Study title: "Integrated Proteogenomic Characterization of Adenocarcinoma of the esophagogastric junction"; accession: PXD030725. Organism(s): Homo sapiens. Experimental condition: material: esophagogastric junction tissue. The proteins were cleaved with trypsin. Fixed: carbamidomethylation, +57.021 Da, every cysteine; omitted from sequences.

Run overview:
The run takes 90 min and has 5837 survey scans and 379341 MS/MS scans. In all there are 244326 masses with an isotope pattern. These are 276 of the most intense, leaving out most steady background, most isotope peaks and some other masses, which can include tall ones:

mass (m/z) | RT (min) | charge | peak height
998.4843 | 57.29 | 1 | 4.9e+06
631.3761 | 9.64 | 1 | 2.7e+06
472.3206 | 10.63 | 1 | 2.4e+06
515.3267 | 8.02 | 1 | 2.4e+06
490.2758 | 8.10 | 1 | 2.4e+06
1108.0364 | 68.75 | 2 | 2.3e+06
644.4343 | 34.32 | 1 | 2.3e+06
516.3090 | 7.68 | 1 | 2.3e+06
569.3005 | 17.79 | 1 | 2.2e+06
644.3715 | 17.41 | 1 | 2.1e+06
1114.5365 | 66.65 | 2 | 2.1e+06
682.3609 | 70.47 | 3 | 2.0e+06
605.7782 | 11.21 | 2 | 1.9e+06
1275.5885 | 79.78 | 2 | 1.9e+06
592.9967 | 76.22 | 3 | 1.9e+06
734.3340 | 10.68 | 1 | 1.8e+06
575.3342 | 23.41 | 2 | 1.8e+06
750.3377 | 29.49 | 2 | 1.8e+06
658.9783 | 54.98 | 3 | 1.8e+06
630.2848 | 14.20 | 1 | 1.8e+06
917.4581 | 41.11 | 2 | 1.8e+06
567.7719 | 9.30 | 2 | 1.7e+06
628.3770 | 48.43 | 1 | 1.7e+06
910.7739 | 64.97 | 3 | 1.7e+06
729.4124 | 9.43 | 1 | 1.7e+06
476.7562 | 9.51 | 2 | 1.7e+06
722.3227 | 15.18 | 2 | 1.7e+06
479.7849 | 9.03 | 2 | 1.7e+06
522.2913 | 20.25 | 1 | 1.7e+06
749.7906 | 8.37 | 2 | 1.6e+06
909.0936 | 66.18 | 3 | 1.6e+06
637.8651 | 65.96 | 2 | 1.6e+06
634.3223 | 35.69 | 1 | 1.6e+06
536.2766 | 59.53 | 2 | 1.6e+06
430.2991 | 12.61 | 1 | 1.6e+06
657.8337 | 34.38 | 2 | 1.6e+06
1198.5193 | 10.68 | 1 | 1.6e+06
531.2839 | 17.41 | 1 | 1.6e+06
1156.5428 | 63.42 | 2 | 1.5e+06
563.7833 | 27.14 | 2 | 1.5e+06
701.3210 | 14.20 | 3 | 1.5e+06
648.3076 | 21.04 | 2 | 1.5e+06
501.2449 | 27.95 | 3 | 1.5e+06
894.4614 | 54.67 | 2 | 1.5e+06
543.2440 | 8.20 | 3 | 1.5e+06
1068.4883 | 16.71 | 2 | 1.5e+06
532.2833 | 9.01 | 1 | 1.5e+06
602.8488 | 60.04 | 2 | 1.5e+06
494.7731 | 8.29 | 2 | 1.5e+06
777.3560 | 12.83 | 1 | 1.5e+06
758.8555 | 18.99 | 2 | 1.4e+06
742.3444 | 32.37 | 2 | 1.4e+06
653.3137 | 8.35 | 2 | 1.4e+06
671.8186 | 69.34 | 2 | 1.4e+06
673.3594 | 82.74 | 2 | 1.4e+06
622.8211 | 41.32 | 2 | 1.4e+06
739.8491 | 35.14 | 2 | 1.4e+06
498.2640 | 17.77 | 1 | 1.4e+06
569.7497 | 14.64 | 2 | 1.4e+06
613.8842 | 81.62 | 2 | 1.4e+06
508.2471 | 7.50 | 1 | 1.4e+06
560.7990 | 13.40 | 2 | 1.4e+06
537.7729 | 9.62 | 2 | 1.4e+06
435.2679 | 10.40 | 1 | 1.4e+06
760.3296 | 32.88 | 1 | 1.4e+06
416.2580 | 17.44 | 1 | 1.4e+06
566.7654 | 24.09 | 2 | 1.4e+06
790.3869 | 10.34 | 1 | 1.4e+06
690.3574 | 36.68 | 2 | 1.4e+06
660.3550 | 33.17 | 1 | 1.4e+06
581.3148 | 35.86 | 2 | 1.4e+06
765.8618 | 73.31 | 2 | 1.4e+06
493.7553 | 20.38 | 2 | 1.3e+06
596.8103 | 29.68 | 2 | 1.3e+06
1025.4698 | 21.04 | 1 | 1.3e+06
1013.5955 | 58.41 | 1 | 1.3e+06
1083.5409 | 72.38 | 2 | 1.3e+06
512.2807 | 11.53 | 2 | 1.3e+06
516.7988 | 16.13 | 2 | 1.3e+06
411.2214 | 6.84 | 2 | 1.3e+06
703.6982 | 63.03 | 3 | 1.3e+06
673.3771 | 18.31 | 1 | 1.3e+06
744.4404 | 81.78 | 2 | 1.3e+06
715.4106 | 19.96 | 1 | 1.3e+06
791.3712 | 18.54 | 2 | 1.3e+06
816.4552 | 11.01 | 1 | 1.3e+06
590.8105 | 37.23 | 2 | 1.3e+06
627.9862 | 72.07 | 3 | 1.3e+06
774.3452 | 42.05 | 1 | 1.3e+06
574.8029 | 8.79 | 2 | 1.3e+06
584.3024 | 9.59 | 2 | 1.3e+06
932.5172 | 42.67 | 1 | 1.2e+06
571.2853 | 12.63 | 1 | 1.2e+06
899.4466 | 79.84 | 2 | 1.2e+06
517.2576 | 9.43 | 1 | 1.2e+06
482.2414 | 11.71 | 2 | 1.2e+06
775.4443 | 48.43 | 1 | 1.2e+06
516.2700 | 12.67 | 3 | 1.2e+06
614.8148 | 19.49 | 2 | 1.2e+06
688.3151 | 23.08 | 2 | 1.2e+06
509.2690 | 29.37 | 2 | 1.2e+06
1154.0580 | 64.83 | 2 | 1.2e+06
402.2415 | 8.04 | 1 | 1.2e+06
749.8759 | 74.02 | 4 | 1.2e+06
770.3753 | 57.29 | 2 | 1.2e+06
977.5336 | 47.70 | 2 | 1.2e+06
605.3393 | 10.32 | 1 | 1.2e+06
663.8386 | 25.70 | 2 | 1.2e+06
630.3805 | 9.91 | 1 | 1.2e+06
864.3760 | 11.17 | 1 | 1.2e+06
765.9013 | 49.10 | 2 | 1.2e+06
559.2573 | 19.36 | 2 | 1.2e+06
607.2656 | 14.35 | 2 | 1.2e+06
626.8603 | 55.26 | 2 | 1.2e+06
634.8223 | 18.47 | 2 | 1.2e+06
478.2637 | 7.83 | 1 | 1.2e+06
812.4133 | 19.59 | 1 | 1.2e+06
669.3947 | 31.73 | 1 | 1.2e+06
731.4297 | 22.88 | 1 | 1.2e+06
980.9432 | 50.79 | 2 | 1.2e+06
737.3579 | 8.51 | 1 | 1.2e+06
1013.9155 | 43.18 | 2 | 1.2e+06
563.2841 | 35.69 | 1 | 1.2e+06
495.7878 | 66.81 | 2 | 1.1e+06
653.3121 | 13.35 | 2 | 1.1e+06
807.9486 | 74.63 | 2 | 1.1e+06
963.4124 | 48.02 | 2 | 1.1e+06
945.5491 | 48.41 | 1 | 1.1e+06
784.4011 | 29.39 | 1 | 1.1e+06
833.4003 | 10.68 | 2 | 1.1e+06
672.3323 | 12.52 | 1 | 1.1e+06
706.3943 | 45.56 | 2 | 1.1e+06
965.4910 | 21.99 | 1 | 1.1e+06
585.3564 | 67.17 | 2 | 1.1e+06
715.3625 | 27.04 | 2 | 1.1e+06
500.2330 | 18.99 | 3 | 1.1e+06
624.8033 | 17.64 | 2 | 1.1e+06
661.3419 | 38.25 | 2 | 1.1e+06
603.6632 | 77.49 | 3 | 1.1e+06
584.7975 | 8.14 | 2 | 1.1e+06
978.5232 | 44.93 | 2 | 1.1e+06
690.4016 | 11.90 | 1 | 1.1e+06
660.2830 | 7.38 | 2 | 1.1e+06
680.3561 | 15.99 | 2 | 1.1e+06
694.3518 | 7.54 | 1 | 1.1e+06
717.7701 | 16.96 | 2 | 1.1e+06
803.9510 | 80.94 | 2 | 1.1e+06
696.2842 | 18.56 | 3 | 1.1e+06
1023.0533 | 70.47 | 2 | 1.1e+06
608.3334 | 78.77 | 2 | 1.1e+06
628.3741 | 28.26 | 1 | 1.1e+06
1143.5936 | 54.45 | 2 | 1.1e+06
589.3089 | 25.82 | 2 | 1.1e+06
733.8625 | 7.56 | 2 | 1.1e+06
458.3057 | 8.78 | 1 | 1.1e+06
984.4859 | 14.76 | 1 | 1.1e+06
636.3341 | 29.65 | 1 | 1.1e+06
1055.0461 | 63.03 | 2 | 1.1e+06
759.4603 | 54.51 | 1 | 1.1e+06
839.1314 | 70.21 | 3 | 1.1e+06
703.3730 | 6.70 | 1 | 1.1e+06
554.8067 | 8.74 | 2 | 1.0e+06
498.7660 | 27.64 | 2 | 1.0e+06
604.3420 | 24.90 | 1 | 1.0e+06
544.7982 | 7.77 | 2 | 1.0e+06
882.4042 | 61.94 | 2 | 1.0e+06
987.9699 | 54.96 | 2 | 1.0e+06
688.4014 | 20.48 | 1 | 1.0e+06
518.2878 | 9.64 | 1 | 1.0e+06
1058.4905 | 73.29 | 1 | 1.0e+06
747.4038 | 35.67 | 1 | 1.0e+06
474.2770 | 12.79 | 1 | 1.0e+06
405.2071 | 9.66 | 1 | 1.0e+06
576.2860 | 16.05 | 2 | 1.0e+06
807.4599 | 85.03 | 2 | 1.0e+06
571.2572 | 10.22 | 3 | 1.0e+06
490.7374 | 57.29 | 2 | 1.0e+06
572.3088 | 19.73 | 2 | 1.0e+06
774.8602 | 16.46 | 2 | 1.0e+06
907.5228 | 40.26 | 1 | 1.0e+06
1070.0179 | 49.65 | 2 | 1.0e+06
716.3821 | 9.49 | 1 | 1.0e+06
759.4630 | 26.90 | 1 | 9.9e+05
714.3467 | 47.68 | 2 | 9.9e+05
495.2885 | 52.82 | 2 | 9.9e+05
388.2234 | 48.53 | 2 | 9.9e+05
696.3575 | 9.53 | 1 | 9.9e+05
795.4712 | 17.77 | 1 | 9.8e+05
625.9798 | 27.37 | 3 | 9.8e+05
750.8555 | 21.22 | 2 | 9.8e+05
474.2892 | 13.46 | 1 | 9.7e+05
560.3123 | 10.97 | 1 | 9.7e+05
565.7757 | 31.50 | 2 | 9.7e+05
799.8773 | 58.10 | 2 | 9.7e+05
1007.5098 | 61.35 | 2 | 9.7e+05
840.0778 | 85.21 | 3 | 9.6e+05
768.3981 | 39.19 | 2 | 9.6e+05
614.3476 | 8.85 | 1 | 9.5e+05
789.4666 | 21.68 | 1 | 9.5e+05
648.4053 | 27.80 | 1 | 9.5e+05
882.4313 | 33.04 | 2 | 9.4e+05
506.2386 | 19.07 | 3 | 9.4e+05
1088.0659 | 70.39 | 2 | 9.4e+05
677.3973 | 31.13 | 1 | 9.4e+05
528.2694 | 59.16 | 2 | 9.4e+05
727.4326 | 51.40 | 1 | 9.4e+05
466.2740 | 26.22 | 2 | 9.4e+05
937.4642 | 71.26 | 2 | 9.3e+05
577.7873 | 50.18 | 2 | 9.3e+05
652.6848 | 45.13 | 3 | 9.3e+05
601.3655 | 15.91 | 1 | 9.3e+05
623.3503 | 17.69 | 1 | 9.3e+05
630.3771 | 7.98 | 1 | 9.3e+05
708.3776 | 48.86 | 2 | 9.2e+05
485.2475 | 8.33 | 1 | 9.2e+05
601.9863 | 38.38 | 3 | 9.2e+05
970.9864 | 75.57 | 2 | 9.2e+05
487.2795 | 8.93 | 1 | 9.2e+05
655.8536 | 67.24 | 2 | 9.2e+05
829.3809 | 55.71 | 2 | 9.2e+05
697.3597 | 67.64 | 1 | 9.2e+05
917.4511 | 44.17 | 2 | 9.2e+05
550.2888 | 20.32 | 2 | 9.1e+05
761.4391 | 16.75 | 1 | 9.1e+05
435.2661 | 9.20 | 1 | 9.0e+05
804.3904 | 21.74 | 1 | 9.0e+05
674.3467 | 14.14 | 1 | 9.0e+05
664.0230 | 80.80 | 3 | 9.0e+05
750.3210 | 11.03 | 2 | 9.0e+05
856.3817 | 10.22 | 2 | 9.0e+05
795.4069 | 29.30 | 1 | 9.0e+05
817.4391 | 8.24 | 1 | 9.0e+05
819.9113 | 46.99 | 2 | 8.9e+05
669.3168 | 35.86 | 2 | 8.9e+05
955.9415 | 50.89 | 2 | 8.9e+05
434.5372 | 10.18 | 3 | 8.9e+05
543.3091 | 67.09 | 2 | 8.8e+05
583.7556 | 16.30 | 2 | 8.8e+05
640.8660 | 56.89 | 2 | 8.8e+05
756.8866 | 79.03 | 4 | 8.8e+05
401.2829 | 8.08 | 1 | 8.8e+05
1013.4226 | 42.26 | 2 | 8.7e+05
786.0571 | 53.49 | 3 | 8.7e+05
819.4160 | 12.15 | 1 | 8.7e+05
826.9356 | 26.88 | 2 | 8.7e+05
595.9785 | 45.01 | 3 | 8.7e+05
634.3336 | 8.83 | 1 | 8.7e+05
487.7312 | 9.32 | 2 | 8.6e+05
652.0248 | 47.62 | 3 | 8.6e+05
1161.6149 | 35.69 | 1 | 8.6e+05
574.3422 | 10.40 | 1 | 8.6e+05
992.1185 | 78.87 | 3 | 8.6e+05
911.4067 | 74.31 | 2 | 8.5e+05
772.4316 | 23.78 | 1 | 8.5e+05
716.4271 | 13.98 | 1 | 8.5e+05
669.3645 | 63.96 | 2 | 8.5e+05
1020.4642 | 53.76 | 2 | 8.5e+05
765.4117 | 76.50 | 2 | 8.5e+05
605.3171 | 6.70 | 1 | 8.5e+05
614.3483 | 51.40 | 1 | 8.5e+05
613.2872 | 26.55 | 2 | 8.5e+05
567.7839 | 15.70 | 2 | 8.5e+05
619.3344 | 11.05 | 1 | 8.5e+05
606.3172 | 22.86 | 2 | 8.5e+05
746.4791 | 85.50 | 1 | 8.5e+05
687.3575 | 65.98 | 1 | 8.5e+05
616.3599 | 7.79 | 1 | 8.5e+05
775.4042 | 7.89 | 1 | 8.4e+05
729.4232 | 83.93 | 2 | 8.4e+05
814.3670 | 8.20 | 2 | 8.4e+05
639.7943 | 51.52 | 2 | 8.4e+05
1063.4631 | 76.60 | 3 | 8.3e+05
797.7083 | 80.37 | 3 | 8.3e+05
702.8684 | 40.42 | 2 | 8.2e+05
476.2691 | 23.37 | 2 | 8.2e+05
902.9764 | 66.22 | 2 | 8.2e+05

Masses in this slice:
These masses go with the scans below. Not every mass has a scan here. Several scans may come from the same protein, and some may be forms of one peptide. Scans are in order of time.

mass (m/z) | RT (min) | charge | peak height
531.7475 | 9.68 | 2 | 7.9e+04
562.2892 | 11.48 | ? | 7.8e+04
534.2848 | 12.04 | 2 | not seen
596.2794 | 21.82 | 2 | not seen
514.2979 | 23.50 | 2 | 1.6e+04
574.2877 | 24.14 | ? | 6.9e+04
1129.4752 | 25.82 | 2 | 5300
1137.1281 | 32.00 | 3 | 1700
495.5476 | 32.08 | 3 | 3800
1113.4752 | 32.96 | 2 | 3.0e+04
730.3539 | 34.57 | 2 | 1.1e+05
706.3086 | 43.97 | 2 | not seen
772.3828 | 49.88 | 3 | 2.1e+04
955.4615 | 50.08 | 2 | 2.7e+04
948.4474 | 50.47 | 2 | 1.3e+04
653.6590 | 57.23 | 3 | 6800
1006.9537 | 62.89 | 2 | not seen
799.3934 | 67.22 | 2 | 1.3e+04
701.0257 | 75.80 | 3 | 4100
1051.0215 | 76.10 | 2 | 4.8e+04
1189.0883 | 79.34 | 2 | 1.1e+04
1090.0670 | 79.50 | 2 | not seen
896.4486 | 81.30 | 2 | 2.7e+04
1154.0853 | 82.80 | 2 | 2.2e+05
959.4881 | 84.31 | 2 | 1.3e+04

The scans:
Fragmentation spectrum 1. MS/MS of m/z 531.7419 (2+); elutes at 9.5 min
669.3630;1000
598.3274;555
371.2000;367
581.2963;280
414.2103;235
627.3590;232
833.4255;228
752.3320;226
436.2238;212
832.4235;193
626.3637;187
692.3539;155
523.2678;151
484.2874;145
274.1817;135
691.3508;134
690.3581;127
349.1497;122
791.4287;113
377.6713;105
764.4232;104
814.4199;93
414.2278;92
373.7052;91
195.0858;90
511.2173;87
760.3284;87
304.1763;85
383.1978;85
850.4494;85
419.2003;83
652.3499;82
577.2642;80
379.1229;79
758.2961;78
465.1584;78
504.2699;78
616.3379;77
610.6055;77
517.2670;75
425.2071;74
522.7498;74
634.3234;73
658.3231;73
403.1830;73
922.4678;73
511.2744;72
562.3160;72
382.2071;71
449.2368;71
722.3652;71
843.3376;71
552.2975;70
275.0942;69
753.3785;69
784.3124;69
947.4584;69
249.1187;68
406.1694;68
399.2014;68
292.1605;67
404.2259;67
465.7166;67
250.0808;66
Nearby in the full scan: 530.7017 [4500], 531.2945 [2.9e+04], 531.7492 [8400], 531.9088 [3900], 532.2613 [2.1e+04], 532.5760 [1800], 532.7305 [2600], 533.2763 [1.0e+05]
Peak assignments: 371.20 (y3) | 484.29 (y4) | 598.33 (y5) | 669.36 (y6) | 832.42 (y7) | 947.46 (y8) | 465.16 (b4) | 581.30 (y5-NH3) | 814.42 (y7-H2O) | 465.72 (y8-NH3(2+)) | 406.17 (b7-H2O(2+)) | 349.15 (int. YAN) | 436.22 (int. ANLH)
Best candidate: DDYANLHSK (prob. 99%)

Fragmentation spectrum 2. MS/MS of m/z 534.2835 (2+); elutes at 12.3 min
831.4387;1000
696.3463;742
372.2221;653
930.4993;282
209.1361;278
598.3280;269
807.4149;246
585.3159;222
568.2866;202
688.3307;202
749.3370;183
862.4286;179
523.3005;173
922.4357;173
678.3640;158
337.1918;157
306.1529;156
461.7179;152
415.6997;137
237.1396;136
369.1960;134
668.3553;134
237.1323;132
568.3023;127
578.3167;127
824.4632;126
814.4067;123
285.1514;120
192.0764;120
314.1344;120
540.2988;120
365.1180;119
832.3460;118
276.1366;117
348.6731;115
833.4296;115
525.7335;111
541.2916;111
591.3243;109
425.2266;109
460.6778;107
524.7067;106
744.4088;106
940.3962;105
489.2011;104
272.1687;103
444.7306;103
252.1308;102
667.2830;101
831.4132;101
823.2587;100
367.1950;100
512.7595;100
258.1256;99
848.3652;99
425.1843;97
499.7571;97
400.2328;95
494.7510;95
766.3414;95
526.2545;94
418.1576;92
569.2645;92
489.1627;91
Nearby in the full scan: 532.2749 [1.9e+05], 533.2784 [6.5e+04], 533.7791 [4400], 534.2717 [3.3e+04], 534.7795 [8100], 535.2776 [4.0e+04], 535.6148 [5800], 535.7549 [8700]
Peak assignments: 372.22 (y3) | 744.41 (y6) | 831.44 (y7) | 930.50 (y8) | 237.13 (b2) | 568.29 (b5) | 696.35 (b6) | 348.67 (b6(2+)) | 814.41 (y7-NH3) | 306.15 (b3-H2O) | 209.14 (a2)
Best candidate: HVSMLQPQK (prob. 99%)

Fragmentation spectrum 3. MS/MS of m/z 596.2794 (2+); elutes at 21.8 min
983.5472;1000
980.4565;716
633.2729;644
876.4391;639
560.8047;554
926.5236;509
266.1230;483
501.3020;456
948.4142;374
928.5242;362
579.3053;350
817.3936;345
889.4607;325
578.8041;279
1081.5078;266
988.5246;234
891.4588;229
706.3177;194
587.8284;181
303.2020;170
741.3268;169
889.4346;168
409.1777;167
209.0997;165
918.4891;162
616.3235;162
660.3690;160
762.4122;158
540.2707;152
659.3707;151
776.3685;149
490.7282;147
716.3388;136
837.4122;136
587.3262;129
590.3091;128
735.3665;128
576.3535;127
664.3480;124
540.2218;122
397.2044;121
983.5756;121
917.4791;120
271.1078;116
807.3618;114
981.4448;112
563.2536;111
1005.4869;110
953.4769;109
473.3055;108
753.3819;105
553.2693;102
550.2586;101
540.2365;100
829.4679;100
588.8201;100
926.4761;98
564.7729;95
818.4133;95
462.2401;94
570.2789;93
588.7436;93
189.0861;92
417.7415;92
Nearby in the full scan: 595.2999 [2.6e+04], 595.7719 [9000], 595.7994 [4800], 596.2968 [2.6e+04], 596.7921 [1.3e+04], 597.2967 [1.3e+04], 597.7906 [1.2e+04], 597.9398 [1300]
Peak assignments: 501.30 (y4) | 616.32 (y5) | 876.44 (y7) | 1005.49 (y8)
Best candidate: WEPYDPEKK (prob. 90%)

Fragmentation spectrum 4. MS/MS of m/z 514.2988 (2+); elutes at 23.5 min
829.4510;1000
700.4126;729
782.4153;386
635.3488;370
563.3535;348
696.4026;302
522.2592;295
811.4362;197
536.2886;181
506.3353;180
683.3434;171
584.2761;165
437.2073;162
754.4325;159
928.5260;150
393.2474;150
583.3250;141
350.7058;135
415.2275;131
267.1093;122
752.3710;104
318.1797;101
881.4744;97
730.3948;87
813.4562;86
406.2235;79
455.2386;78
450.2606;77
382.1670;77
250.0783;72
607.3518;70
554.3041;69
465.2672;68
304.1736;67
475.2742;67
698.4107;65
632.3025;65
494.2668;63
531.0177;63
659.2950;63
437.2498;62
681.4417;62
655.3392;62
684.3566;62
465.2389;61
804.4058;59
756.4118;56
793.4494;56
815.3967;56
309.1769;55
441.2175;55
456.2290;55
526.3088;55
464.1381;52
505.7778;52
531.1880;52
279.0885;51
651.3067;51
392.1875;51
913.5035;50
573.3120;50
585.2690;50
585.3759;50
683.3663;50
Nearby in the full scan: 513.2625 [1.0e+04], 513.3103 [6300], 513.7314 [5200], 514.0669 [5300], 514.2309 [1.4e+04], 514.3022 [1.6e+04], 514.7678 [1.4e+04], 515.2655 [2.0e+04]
Peak assignments: 393.25 (y3) | 506.34 (y4) | 563.35 (y5) | 700.41 (y6) | 350.71 (y6(2+)) | 829.45 (y7) | 415.23 (y7(2+)) | 928.53 (y8) | 465.24 (b4) | 522.26 (b5) | 635.35 (b6) | 318.18 (b6(2+)) | 782.42 (b7) | 881.47 (b8) | 811.44 (y7-H2O) | 406.22 (y7-H2O(2+)) | 309.18 (b6-H2O(2+)) | 437.25 (a4) | 494.27 (a5) | 607.35 (a6) | 505.78 (precursor-NH3(2+)) | 267.11 (int. EH) | 455.24 (int. HGLF)
Best candidate: VVEHGLFVK (prob. 99%)

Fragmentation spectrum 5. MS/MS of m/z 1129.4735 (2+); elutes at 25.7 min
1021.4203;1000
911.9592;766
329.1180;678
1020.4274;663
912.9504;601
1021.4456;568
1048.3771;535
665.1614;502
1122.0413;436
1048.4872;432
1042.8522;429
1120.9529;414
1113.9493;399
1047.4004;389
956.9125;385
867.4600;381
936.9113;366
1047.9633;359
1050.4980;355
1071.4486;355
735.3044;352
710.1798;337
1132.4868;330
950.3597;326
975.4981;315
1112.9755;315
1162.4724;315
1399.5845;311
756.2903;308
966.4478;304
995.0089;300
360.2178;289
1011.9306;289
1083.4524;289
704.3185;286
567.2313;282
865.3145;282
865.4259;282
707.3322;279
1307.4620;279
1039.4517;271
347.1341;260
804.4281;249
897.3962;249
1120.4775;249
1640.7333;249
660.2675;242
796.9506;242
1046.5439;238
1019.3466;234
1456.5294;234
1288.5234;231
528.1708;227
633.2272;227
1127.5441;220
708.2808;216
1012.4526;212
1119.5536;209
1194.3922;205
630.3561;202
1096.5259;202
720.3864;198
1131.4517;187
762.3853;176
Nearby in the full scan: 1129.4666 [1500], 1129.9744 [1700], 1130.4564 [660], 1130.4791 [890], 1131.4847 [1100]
Peak assignments: 360.22 (y3) | 630.36 (y6) | 804.43 (y8) | 1048.49 (y10) | 1020.43 (y18(2+)) | 347.13 (b2) | 660.27 (b5) | 1047.40 (b8) | 1011.93 (y18-NH3(2+)) | 329.12 (b2-H2O) | 1120.48 (precursor-H2O(2+)) | 1120.95 (precursor-NH3(2+))
Best candidate: W[Dioxidation]QPDTEEEYEDSSGNVVNK (prob. 40%)

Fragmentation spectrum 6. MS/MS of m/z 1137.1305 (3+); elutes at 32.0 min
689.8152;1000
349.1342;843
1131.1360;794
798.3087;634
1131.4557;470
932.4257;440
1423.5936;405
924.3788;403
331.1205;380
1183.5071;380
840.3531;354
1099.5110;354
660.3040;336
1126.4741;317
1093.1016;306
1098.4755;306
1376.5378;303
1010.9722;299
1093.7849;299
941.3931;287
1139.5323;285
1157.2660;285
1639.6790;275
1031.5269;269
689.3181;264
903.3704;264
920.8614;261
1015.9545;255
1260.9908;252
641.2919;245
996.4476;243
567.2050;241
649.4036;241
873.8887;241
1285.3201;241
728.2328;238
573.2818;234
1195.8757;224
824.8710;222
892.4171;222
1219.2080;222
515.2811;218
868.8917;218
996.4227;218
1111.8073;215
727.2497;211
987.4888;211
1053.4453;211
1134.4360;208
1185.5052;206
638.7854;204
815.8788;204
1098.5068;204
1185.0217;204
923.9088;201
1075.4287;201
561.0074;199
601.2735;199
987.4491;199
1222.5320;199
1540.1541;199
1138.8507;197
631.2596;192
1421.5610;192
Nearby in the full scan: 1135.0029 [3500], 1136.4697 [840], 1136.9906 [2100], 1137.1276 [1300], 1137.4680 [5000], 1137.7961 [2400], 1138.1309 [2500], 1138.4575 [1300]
Peak assignments: 349.13 (y3) | 567.21 (y5) | 727.25 (y6) | 573.28 (b6) | 689.32 (b15(2+)) | 824.87 (b18(2+)) | 932.43 (b20(2+)) | 996.45 (b21(2+)) | 1098.51 (b23(2+)) | 331.12 (y3-H2O) | 815.88 (b18-H2O(2+)) | 923.91 (b20-NH3(2+)) | 987.45 (b21-H2O(2+)) | 1015.95 (b22-H2O(2+)) | 1131.14 (precursor-H2O(3+)) | 1131.46 (precursor-NH3(3+))
Best candidate: TPSLSSSGSSDGGTRPSSSQQGFGDDEACSMDTN (prob. 90%)

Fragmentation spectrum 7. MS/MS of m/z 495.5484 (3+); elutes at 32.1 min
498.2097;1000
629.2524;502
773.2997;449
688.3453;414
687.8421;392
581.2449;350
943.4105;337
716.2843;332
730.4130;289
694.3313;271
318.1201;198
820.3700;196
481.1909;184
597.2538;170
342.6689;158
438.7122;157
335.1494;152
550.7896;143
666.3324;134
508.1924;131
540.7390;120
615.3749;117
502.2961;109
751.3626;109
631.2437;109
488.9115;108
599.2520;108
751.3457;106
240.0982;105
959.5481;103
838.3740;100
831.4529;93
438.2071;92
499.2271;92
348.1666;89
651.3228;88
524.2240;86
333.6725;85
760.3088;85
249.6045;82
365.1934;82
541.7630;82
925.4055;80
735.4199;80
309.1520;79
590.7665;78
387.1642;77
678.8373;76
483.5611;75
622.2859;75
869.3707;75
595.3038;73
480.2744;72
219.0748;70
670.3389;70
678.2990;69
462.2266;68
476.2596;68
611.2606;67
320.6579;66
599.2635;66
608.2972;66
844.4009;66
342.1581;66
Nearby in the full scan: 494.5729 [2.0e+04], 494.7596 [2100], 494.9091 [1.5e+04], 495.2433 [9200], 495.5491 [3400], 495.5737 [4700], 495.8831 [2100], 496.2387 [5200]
Peak assignments: 335.15 (y2) | 498.21 (y3) | 629.25 (y4) | 716.28 (y5) | 773.30 (y6) | 943.41 (y8) | 540.74 (y9(2+)) | 678.30 (y11(2+)) | 599.25 (b5) | 318.12 (y2-NH3) | 481.19 (y3-NH3) | 869.37 (y7-NH3) | 925.41 (y8-H2O) | 240.10 (b2-H2O) | 524.22 (b4-H2O) | 581.24 (b5-H2O) | 694.33 (b6-H2O) | 348.17 (b6-NH3(2+)) | 751.35 (b7-H2O) | 838.37 (b8-H2O) | 342.16 (int. FHG) | 365.19 (int. HGLG)
Best candidate: EQFHGLGSMYCR (prob. 99%)

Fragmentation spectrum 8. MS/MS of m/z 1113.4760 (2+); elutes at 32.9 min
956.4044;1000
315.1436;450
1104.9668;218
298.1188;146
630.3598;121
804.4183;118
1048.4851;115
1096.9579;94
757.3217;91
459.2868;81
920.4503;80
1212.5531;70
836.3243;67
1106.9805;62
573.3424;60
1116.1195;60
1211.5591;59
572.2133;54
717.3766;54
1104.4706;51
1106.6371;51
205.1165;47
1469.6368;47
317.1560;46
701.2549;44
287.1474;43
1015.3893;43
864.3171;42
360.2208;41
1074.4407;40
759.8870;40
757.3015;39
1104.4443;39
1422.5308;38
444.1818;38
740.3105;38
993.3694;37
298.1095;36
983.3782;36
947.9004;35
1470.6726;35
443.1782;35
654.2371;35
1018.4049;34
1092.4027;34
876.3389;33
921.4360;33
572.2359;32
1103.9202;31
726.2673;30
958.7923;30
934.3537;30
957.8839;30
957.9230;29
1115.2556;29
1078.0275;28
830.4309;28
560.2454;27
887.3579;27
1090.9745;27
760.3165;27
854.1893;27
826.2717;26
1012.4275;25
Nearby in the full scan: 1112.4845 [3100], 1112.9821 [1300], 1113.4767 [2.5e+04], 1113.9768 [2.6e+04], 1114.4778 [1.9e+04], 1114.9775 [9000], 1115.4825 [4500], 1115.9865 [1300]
Peak assignments: 360.22 (y3) | 459.29 (y4) | 573.34 (y5) | 630.36 (y6) | 717.38 (y7) | 804.42 (y8) | 1048.49 (y10) | 1211.56 (y11) | 1469.64 (y13) | 956.40 (y17(2+)) | 315.14 (b2) | 757.32 (b6) | 1015.39 (b8) | 1422.53 (b11) | 947.90 (y17-NH3(2+)) | 298.12 (b2-NH3) | 287.15 (a2) | 1104.47 (precursor-H2O(2+)) | 1104.97 (precursor-NH3(2+)) | 443.18 (int. PDTE) | 701.25 (int. PDTEEE) | 1212.55 (y11 M+1)
Best candidate: WQPDTEEEYEDSSGNVVNK (prob. 99%)

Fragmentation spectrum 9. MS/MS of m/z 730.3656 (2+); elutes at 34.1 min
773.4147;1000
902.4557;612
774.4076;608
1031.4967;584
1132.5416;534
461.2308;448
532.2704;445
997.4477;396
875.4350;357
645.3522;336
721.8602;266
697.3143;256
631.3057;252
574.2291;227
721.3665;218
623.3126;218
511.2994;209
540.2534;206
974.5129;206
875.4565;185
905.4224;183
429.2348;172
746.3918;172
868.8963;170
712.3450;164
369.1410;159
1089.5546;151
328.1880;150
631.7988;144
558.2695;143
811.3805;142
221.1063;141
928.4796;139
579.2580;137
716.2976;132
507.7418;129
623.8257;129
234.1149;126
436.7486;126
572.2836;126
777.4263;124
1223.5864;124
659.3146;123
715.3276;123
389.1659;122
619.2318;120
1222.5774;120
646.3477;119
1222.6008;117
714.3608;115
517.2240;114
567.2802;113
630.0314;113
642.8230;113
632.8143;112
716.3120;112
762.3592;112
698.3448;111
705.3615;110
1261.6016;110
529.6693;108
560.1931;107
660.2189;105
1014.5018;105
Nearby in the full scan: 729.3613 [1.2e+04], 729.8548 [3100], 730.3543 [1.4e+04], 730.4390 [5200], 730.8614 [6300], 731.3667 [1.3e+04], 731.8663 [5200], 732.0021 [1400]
Peak assignments: 461.23 (y4) | 532.27 (y5) | 645.35 (y6) | 773.41 (y8) | 902.46 (y9) | 1031.50 (y10) | 1132.54 (y11) | 623.31 (y12(2+)) | 328.19 (b3) | 429.23 (b4) | 558.27 (b5) | 928.48 (b9) | 507.74 (y10-NH3(2+)) | 721.37 (precursor-H2O(2+)) | 721.86 (precursor-NH3(2+))
Best candidate: VDLTEEGALAGQEK (prob. 99%)

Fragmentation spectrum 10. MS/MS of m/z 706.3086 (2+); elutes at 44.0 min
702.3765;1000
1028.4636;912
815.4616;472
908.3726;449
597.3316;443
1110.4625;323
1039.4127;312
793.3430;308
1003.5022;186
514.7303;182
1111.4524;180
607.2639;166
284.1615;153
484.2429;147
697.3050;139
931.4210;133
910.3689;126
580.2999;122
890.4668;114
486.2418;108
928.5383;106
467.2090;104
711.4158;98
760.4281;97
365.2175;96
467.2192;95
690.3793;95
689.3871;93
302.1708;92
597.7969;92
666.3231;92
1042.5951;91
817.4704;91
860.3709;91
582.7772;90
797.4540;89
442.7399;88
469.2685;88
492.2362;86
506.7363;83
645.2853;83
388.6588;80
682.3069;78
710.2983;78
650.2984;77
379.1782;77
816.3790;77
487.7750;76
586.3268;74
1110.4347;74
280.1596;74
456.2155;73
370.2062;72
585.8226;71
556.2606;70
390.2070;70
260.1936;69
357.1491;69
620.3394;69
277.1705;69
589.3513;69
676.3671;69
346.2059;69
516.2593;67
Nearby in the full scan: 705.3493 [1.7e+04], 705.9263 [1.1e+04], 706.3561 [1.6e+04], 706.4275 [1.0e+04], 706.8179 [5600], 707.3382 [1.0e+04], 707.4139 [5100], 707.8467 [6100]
Peak assignments: 492.24 (y4) | 607.26 (y5) | 793.34 (y6) | 908.37 (y7) | 1039.41 (y8) | 1110.46 (y9) | 302.17 (b3) | 388.66 (y6-NH3(2+)) | 284.16 (b3-H2O) | 486.24 (b5-H2O) | 697.31 (precursor-H2O(2+))
Best candidate: STLAMDWDSETR (prob. 99%)
Likely interfering peptide: GALQNIIPASTGAAK, 2+, precursor 706.40. Ions: 346.21 (y4) | 370.21 (b4) | 597.33 (b6) | 702.38 (y8) | 815.46 (y9) | 928.54 (y10)

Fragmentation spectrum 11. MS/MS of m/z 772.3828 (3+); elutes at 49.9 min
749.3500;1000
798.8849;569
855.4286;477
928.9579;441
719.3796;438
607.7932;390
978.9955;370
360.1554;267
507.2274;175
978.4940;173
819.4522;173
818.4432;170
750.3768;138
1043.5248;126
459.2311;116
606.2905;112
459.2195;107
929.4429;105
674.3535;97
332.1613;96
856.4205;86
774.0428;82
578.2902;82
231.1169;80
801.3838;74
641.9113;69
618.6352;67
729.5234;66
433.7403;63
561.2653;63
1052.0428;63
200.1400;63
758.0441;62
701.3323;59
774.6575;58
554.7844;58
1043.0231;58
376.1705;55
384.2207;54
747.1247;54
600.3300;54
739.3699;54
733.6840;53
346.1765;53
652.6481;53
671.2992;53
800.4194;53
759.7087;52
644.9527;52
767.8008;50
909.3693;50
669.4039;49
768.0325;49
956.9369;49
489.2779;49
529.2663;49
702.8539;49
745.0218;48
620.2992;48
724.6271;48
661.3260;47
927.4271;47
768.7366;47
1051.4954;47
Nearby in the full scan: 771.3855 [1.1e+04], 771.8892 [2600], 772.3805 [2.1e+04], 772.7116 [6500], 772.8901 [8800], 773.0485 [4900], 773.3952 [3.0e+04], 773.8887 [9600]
Peak assignments: 607.79 (y9(2+)) | 749.35 (y12(2+)) | 798.88 (y13(2+)) | 855.43 (y14(2+)) | 928.96 (y15(2+)) | 978.49 (y16(2+)) | 1043.02 (y17(2+)) | 231.12 (b2) | 360.16 (b3) | 459.23 (b4) | 606.29 (b5) | 719.38 (b6) | 818.44 (b7) | 332.16 (a3) | 507.23 (int. MEVF) | 819.45 (b7 M+1) | 979.00 (y16(2+) M+1) | 1043.52 (y17(2+) M+1)
Best candidate: VMEVFLVPADPHCRPTQYR (prob. 90%)

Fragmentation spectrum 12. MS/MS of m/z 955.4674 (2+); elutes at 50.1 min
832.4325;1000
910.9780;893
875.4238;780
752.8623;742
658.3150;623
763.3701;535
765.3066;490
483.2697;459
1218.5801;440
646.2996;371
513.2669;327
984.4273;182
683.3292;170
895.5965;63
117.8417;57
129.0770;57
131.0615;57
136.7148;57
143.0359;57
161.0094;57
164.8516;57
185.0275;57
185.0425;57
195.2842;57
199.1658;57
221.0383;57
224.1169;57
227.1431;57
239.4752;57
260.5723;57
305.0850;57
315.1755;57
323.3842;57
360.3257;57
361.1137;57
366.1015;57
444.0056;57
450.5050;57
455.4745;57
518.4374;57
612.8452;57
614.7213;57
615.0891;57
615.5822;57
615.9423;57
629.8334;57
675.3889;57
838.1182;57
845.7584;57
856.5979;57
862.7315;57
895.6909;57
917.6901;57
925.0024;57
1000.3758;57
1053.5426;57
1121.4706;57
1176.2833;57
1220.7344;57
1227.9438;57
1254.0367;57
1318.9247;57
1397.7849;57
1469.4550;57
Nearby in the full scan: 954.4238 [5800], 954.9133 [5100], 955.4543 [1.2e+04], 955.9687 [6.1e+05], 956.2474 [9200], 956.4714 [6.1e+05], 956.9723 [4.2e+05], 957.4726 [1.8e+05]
Peak assignments: -
Best candidate: not identified

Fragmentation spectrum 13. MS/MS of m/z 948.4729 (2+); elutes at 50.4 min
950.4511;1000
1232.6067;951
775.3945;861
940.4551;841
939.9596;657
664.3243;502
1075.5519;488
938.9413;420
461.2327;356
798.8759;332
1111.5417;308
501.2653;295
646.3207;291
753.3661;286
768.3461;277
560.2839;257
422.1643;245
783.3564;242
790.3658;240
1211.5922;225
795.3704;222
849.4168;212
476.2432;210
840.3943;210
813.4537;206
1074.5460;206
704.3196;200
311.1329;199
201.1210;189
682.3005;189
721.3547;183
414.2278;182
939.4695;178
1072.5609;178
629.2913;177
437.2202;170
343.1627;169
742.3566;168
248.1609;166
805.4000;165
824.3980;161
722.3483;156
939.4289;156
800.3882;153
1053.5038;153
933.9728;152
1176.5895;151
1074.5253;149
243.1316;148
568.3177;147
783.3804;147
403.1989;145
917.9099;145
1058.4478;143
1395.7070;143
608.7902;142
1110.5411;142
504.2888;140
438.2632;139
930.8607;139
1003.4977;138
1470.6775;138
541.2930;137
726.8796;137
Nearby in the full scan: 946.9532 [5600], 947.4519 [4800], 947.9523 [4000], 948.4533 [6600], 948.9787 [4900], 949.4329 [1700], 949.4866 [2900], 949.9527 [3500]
Peak assignments: 461.23 (y5) | 775.39 (y8) | 1003.50 (y10) | 1074.55 (y11) | 1232.61 (y13) | 798.88 (y16(2+)) | 201.12 (b2) | 414.23 (b4) | 501.27 (b5) | 664.32 (b6) | 721.35 (b7) | 790.37 (y16-NH3(2+)) | 646.32 (b6-H2O) | 704.32 (b7-NH3) | 939.47 (precursor-H2O(2+)) | 939.96 (precursor-NH3(2+)) | 343.16 (int. DIN) | 422.16 (int. NSYG) | 940.46 (precursor-NH3(2+) M+1)
Best candidate: SLVNSYGTADINSLAADGK (prob. 99%)

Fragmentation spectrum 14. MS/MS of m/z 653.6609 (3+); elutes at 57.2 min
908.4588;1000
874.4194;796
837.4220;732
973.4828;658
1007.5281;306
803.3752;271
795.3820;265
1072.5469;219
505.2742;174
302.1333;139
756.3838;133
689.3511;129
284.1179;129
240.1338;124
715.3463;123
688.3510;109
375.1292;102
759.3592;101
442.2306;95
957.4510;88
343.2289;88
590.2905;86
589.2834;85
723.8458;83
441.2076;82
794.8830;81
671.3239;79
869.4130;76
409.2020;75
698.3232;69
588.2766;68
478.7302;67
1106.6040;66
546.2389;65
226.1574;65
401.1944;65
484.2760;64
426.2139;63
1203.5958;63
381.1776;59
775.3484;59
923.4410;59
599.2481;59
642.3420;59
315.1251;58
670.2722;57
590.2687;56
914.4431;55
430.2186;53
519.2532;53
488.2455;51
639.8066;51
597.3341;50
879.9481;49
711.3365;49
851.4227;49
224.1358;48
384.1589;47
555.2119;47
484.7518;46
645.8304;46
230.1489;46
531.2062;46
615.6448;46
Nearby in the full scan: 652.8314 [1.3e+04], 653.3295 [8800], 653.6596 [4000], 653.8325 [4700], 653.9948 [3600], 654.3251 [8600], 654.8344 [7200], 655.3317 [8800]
Peak assignments: 426.21 (y3) | 589.28 (y4) | 688.35 (y5) | 803.38 (y6) | 874.42 (y7) | 973.48 (y8) | 1072.55 (y9) | 1203.60 (y10) | 723.85 (y12(2+)) | 759.36 (y13(2+)) | 794.88 (y14(2+)) | 851.42 (y15(2+)) | 879.95 (y16(2+)) | 923.44 (y17(2+)) | 642.34 (b7) | 756.38 (b8) | 409.20 (y3-NH3) | 671.32 (y5-NH3) | 478.73 (y8-NH3(2+)) | 914.44 (y17-H2O(2+)) | 240.13 (b3-H2O) | 869.41 (b9-H2O) | 230.15 (a3) | 375.13 (int. ENM)
Best candidate: LSGIAAENMVVADVYNHR (prob. 99%)

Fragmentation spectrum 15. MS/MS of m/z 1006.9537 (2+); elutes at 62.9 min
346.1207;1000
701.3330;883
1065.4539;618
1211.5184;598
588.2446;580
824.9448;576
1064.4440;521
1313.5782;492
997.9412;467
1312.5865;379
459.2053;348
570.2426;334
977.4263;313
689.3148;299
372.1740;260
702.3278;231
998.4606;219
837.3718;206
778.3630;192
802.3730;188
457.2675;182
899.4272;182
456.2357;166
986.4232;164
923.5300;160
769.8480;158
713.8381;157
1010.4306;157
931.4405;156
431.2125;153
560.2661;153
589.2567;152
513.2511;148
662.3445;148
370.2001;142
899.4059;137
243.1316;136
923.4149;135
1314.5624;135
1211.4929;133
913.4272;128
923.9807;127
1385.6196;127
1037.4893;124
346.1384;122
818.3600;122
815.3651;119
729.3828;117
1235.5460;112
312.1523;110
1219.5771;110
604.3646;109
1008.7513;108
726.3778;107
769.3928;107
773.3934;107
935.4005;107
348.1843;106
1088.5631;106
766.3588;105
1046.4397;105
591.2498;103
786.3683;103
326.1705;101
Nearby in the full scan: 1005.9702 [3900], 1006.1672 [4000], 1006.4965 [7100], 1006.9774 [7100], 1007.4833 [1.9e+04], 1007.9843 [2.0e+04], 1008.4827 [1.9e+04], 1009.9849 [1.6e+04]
Peak assignments: 456.24 (y4) | 513.25 (y5) | 977.43 (y8) | 1064.44 (y9) | 1211.52 (y10) | 1312.59 (y11) | 346.12 (b3) | 459.21 (b4) | 588.24 (b5) | 701.33 (b6) | 802.37 (b7) | 1385.62 (b11) | 1046.44 (y9-H2O) | 570.24 (b5-H2O) | 931.44 (b8-H2O) | 431.21 (a4) | 997.94 (precursor-H2O(2+)) | 243.13 (int. EI) | 372.17 (int. EEI) | 457.27 (int. IEIT) | 1065.45 (y9 M+1)
Best candidate: SEEIEITFSYWDGSGHR (prob. 99%)

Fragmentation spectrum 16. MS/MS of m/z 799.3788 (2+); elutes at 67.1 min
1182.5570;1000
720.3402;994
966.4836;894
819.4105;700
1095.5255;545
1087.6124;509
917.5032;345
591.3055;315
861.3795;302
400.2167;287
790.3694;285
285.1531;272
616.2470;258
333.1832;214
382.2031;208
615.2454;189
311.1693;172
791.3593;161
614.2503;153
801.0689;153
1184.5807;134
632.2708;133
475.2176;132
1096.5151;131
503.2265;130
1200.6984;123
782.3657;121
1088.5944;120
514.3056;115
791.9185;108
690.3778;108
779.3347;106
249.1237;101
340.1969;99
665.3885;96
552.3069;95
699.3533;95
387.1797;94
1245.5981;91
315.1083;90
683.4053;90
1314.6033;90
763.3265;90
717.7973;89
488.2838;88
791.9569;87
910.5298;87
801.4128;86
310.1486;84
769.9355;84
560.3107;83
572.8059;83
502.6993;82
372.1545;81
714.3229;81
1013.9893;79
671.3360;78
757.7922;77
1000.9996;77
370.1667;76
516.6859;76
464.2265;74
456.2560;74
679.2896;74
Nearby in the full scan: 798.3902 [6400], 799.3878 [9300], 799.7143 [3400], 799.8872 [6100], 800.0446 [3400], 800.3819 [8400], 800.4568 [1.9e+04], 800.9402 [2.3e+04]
Peak assignments: 333.18 (y3) | 560.31 (y5) | 720.34 (y6) | 819.41 (y7) | 966.48 (y8) | 1095.53 (y9) | 1182.56 (y10) | 714.32 (y12(2+)) | 285.15 (b3) | 503.23 (b5) | 632.27 (b6) | 779.33 (b7) | 801.41 (y7-H2O) | 614.25 (b6-H2O) | 615.25 (b6-NH3) | 861.38 (b8-NH3) | 790.37 (precursor-H2O(2+))
Best candidate: GLNMSEFVCNLSAR (prob. 99%)

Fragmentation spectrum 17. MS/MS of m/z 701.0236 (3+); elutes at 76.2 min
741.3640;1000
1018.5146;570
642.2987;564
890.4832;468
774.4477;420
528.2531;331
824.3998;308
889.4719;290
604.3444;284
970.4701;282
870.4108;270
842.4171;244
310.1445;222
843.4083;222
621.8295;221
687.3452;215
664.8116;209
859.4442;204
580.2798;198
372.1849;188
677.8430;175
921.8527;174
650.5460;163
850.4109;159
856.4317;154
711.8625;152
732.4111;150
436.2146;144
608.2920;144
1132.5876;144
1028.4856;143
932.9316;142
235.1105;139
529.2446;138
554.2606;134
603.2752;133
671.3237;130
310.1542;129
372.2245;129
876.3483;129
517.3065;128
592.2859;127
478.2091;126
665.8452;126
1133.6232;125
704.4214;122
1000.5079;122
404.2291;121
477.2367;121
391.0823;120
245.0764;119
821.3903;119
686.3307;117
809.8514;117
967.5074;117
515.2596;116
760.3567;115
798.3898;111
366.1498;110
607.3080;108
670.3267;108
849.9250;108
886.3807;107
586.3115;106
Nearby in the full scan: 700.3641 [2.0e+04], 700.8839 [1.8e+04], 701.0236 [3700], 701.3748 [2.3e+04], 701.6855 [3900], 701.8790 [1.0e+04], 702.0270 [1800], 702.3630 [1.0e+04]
Peak assignments: 404.23 (y3) | 517.31 (y4) | 604.34 (y5) | 774.45 (y7) | 889.47 (y8) | 1018.51 (y9) | 1000.51 (y18(2+)) | 310.15 (b3) | 528.25 (b5) | 642.30 (b6) | 741.36 (b7) | 842.42 (b8) | 970.47 (b9) | 621.83 (y11-NH3(2+)) | 824.40 (b8-H2O) | 245.08 (int. ED)
Best candidate: TAHFANVTQIEDAVSLWAK (prob. 99%)

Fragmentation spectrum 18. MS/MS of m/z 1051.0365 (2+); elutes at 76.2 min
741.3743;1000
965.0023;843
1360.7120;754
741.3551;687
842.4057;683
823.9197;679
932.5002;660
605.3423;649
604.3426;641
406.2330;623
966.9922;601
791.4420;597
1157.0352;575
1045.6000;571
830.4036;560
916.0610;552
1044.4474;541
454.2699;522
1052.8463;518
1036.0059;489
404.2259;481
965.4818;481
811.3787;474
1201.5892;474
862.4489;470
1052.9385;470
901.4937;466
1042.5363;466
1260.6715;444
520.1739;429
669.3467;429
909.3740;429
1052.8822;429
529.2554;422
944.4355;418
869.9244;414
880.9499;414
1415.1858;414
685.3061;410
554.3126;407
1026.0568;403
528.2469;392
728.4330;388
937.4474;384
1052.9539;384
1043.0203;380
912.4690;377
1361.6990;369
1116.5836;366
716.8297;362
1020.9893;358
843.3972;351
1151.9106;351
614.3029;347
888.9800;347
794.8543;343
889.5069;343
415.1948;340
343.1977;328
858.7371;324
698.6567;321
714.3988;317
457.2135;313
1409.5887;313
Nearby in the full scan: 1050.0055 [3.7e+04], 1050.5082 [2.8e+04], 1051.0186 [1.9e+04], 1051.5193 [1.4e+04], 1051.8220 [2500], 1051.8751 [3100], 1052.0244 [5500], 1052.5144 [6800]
Peak assignments: 404.23 (y3) | 604.34 (y5) | 1360.71 (y12) | 965.00 (y17(2+)) | 457.21 (b4) | 528.25 (b5) | 741.37 (b7) | 842.41 (b8) | 1042.54 (precursor-NH3(2+))
Best candidate: TAHFANVTQIEDAVSLWAK (prob. 35%)

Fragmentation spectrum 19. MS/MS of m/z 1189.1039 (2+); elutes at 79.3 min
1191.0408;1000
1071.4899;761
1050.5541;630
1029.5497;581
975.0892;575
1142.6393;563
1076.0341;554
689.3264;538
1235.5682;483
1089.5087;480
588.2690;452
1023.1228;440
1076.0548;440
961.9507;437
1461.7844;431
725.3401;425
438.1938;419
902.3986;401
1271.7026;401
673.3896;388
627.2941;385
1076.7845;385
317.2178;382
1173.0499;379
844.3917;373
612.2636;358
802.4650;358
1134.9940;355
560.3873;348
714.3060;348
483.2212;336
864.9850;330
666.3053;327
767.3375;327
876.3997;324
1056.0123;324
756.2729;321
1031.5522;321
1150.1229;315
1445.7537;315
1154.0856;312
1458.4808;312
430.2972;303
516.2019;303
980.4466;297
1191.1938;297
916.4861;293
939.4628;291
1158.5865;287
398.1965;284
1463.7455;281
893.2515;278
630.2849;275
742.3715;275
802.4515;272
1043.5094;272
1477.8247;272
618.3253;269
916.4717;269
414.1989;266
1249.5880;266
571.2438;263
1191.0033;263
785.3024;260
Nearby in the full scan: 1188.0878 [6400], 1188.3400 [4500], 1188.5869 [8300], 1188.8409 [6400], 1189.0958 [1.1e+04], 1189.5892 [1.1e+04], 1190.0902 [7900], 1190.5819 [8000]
Peak assignments: 317.22 (y3) | 430.30 (y4) | 673.39 (y6) | 916.47 (y8) | 1029.55 (y9) | 1142.64 (y10) | 742.37 (b7) | 902.40 (b8) | 1235.57 (b11) | 1271.70 (y11-H2O) | 483.22 (b5-NH3) | 612.26 (b6-NH3) | 725.34 (b7-NH3)
Best candidate: NLSNAEICSVFLLDQNELVAK (prob. 90%)

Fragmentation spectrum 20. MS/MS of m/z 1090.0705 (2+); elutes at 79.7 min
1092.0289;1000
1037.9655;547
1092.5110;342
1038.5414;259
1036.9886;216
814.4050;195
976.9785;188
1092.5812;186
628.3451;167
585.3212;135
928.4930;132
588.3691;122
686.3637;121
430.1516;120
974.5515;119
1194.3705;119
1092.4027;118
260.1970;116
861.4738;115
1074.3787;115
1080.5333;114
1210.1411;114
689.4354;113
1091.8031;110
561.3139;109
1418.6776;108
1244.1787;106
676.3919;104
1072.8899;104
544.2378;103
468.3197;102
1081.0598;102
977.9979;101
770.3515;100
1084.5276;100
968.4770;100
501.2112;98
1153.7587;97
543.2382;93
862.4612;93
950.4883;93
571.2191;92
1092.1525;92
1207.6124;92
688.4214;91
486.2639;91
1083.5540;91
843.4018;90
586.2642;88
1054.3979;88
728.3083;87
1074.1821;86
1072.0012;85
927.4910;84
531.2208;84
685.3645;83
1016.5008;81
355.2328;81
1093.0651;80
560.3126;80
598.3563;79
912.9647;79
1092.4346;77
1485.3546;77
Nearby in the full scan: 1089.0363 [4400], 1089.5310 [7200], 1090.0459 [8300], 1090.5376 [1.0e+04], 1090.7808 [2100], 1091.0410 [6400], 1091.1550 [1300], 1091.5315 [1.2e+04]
Peak assignments: 260.20 (y2) | 588.37 (y5) | 861.47 (y8) | 974.55 (y9) | 912.96 (y16(2+)) | 976.98 (y17(2+)) | 355.23 (b3) | 468.32 (b4) | 628.35 (b5) | 685.36 (b6) | 814.41 (b7) | 927.49 (b8) | 968.48 (y17-NH3(2+)) | 1081.06 (precursor-H2O(2+))
Best candidate: ILQLCGELYDLDASSLQLK (prob. 99%)

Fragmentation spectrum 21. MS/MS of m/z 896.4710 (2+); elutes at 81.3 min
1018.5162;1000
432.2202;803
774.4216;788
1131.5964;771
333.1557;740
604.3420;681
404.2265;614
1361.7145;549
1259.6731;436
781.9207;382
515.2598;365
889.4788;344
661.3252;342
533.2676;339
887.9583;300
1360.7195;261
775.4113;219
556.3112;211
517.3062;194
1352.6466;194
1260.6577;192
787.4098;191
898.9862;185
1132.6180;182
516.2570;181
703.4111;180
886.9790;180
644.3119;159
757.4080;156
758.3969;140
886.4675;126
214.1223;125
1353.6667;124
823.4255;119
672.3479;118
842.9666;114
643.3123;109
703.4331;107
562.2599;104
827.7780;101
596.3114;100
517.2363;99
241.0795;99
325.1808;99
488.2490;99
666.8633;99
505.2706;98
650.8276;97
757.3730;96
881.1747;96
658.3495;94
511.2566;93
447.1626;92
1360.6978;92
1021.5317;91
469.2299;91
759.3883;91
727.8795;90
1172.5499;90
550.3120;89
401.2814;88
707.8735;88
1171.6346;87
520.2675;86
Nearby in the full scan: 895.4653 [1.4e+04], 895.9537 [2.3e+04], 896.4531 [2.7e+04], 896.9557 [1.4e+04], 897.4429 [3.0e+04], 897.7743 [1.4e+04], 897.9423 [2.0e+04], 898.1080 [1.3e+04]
Against scan 17, this peptide measures about 309.12 Da lighter. Recurring here: that scan's y3, y4, y5, y8 and y9.
Peak assignments: 404.23 (y3) | 517.31 (y4) | 604.34 (y5) | 703.41 (y6) | 889.48 (y8) | 1018.52 (y9) | 1131.60 (y10) | 1259.67 (y11) | 1360.72 (y12) | 787.41 (y14(2+)) | 333.16 (b3) | 432.22 (b4) | 533.27 (b5) | 661.33 (b6) | 774.42 (b7) | 757.41 (y7-NH3) | 672.35 (y12-NH3(2+)) | 515.26 (b5-H2O) | 643.31 (b6-H2O) | 757.37 (b7-NH3) | 505.27 (a5) | 887.96 (precursor-NH3(2+))
Best candidate: FANVTQIEDAVSLWAK (prob. 99%)

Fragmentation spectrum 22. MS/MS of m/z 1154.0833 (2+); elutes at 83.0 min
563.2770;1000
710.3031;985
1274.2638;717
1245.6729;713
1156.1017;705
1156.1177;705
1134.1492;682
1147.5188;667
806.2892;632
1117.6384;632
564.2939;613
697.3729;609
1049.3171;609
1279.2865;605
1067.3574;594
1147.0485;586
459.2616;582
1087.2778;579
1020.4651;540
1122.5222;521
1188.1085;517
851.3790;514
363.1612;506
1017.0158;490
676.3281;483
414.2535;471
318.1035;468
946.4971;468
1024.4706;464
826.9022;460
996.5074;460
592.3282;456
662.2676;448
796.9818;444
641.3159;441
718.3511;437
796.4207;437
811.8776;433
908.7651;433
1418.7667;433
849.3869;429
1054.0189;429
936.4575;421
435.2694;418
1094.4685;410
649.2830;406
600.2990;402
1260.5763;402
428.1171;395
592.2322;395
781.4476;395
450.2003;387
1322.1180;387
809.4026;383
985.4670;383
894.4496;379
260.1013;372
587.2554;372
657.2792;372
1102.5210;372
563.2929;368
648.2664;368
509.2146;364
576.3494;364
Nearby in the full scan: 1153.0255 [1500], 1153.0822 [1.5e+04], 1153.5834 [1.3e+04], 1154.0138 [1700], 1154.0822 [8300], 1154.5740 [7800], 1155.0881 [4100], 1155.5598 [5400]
Peak assignments: -
Best candidate: no peptide assigned

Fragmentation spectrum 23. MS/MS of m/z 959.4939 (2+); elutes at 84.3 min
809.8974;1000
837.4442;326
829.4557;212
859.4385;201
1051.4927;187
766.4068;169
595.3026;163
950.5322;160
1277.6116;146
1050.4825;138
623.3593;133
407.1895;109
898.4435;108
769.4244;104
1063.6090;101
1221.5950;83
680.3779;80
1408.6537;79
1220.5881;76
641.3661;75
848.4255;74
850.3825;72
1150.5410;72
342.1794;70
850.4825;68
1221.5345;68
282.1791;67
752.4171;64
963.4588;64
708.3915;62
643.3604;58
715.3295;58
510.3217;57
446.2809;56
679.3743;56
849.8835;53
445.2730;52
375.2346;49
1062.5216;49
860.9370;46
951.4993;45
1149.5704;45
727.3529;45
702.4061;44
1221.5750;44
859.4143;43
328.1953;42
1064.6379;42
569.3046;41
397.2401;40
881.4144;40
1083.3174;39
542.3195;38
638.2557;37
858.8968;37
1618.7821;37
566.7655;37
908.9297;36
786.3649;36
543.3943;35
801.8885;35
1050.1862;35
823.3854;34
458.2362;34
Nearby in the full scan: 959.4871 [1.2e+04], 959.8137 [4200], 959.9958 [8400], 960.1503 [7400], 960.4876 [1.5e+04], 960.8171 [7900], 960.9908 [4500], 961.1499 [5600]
Peak assignments: 375.23 (y3) | 848.43 (y7) | 963.46 (y8) | 1050.48 (y9) | 1220.59 (y11) | 1277.61 (y12) | 1408.65 (y13) | 1618.78 (y15) | 809.90 (y15(2+)) | 859.44 (y16(2+)) | 397.24 (b4) | 510.32 (b5) | 641.37 (b6) | 769.42 (b8) | 566.77 (y10-NH3(2+)) | 282.18 (b3-H2O) | 623.36 (b6-H2O) | 680.38 (b7-H2O) | 850.48 (b9-H2O) | 1221.60 (y11 M+1)
Best candidate: VTVPLMGAVSDLCEALSR (prob. 99%)
Likely interfering peptide: EAILNDEIYCPPETAVLLASYAVQAK, 3+, precursor 960.16. Ions: 445.27 (y4) | 679.37 (y6) | 766.41 (y7) | 837.44 (y8) | 898.44 (b8) | 950.53 (y9) | 1063.61 (y10) | 1221.53 (b10)

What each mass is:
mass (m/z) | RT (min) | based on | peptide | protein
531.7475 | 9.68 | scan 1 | DDYANLHSK | GGPS1
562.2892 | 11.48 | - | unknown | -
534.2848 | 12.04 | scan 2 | HVSMLQPQK | USP4
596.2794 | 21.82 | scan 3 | WEPYDPEKK | FAM50A
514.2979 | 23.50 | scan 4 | VVEHGLFVK | USP4
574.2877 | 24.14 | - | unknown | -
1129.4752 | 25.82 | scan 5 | W[Dioxidation]QPDTEEEYEDSSGNVVNK (only a guess) | SF3A3, if the peptide is right
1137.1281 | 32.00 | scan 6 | TPSLSSSGSSDGGTRPSSSQQGFGDDEACSMDTN | USP4
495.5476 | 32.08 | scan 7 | EQFHGLGSMYCR | RAB20
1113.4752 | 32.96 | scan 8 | WQPDTEEEYEDSSGNVVNK | SF3A3
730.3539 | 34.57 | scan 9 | VDLTEEGALAGQEK | RAB20
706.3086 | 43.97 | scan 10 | STLAMDWDSETR | USP4
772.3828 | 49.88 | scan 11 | VMEVFLVPADPHCRPTQYR | USP4
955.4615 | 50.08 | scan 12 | unknown | -
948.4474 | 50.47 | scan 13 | SLVNSYGTADINSLAADGK | USP4
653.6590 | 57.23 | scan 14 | LSGIAAENMVVADVYNHR | USP4
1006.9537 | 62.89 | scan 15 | SEEIEITFSYWDGSGHR | FAM50A
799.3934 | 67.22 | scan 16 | GLNMSEFVCNLSAR | USP4
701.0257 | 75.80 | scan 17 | TAHFANVTQIEDAVSLWAK | SF3A3
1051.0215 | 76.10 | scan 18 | TAHFANVTQIEDAVSLWAK (only a guess) | SF3A3, if the peptide is right
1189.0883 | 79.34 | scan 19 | NLSNAEICSVFLLDQNELVAK | PDE2A
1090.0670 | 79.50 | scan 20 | ILQLCGELYDLDASSLQLK | PDE2A
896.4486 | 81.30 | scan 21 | FANVTQIEDAVSLWAK | SF3A3
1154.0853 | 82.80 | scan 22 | unknown | -
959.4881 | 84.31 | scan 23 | VTVPLMGAVSDLCEALSR | USP4

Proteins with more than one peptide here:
- Scans 2, 4, 6, 10, 11, 13, 14, 16 and 23: 9 peptides of Ubiquitin carboxyl-terminal hydrolase 4 (USP4, Q13107). These scans cover residues 121-129, 488-542, 710-728, 736-747, 762-770, 848-861 and 930-963 of its 963 residues.
- Scans 3 and 15: 2 peptides of Protein FAM50A (FAM50A, Q14320). These scans cover residues 196-212 and 324-332 of its 339 residues.
- Scans 7 and 9: 2 peptides of Ras-related protein Rab-20 (RAB20, Q9NX57). These scans cover residues 60-71 and 115-128 of its 234 residues.
- Scans 8, 17 and 21: 3 peptides of Splicing factor 3A subunit 3 (SF3A3, Q12874). These scans cover residues 443-461 and 471-489 of its 501 residues. Scans 5 and 18 may belong here too.
- Scans 19 and 20: 2 peptides of cGMP-dependent 3',5'-cyclic phosphodiesterase (PDE2A, O00408). These scans cover residues 230-248 and 423-443 of its 941 residues.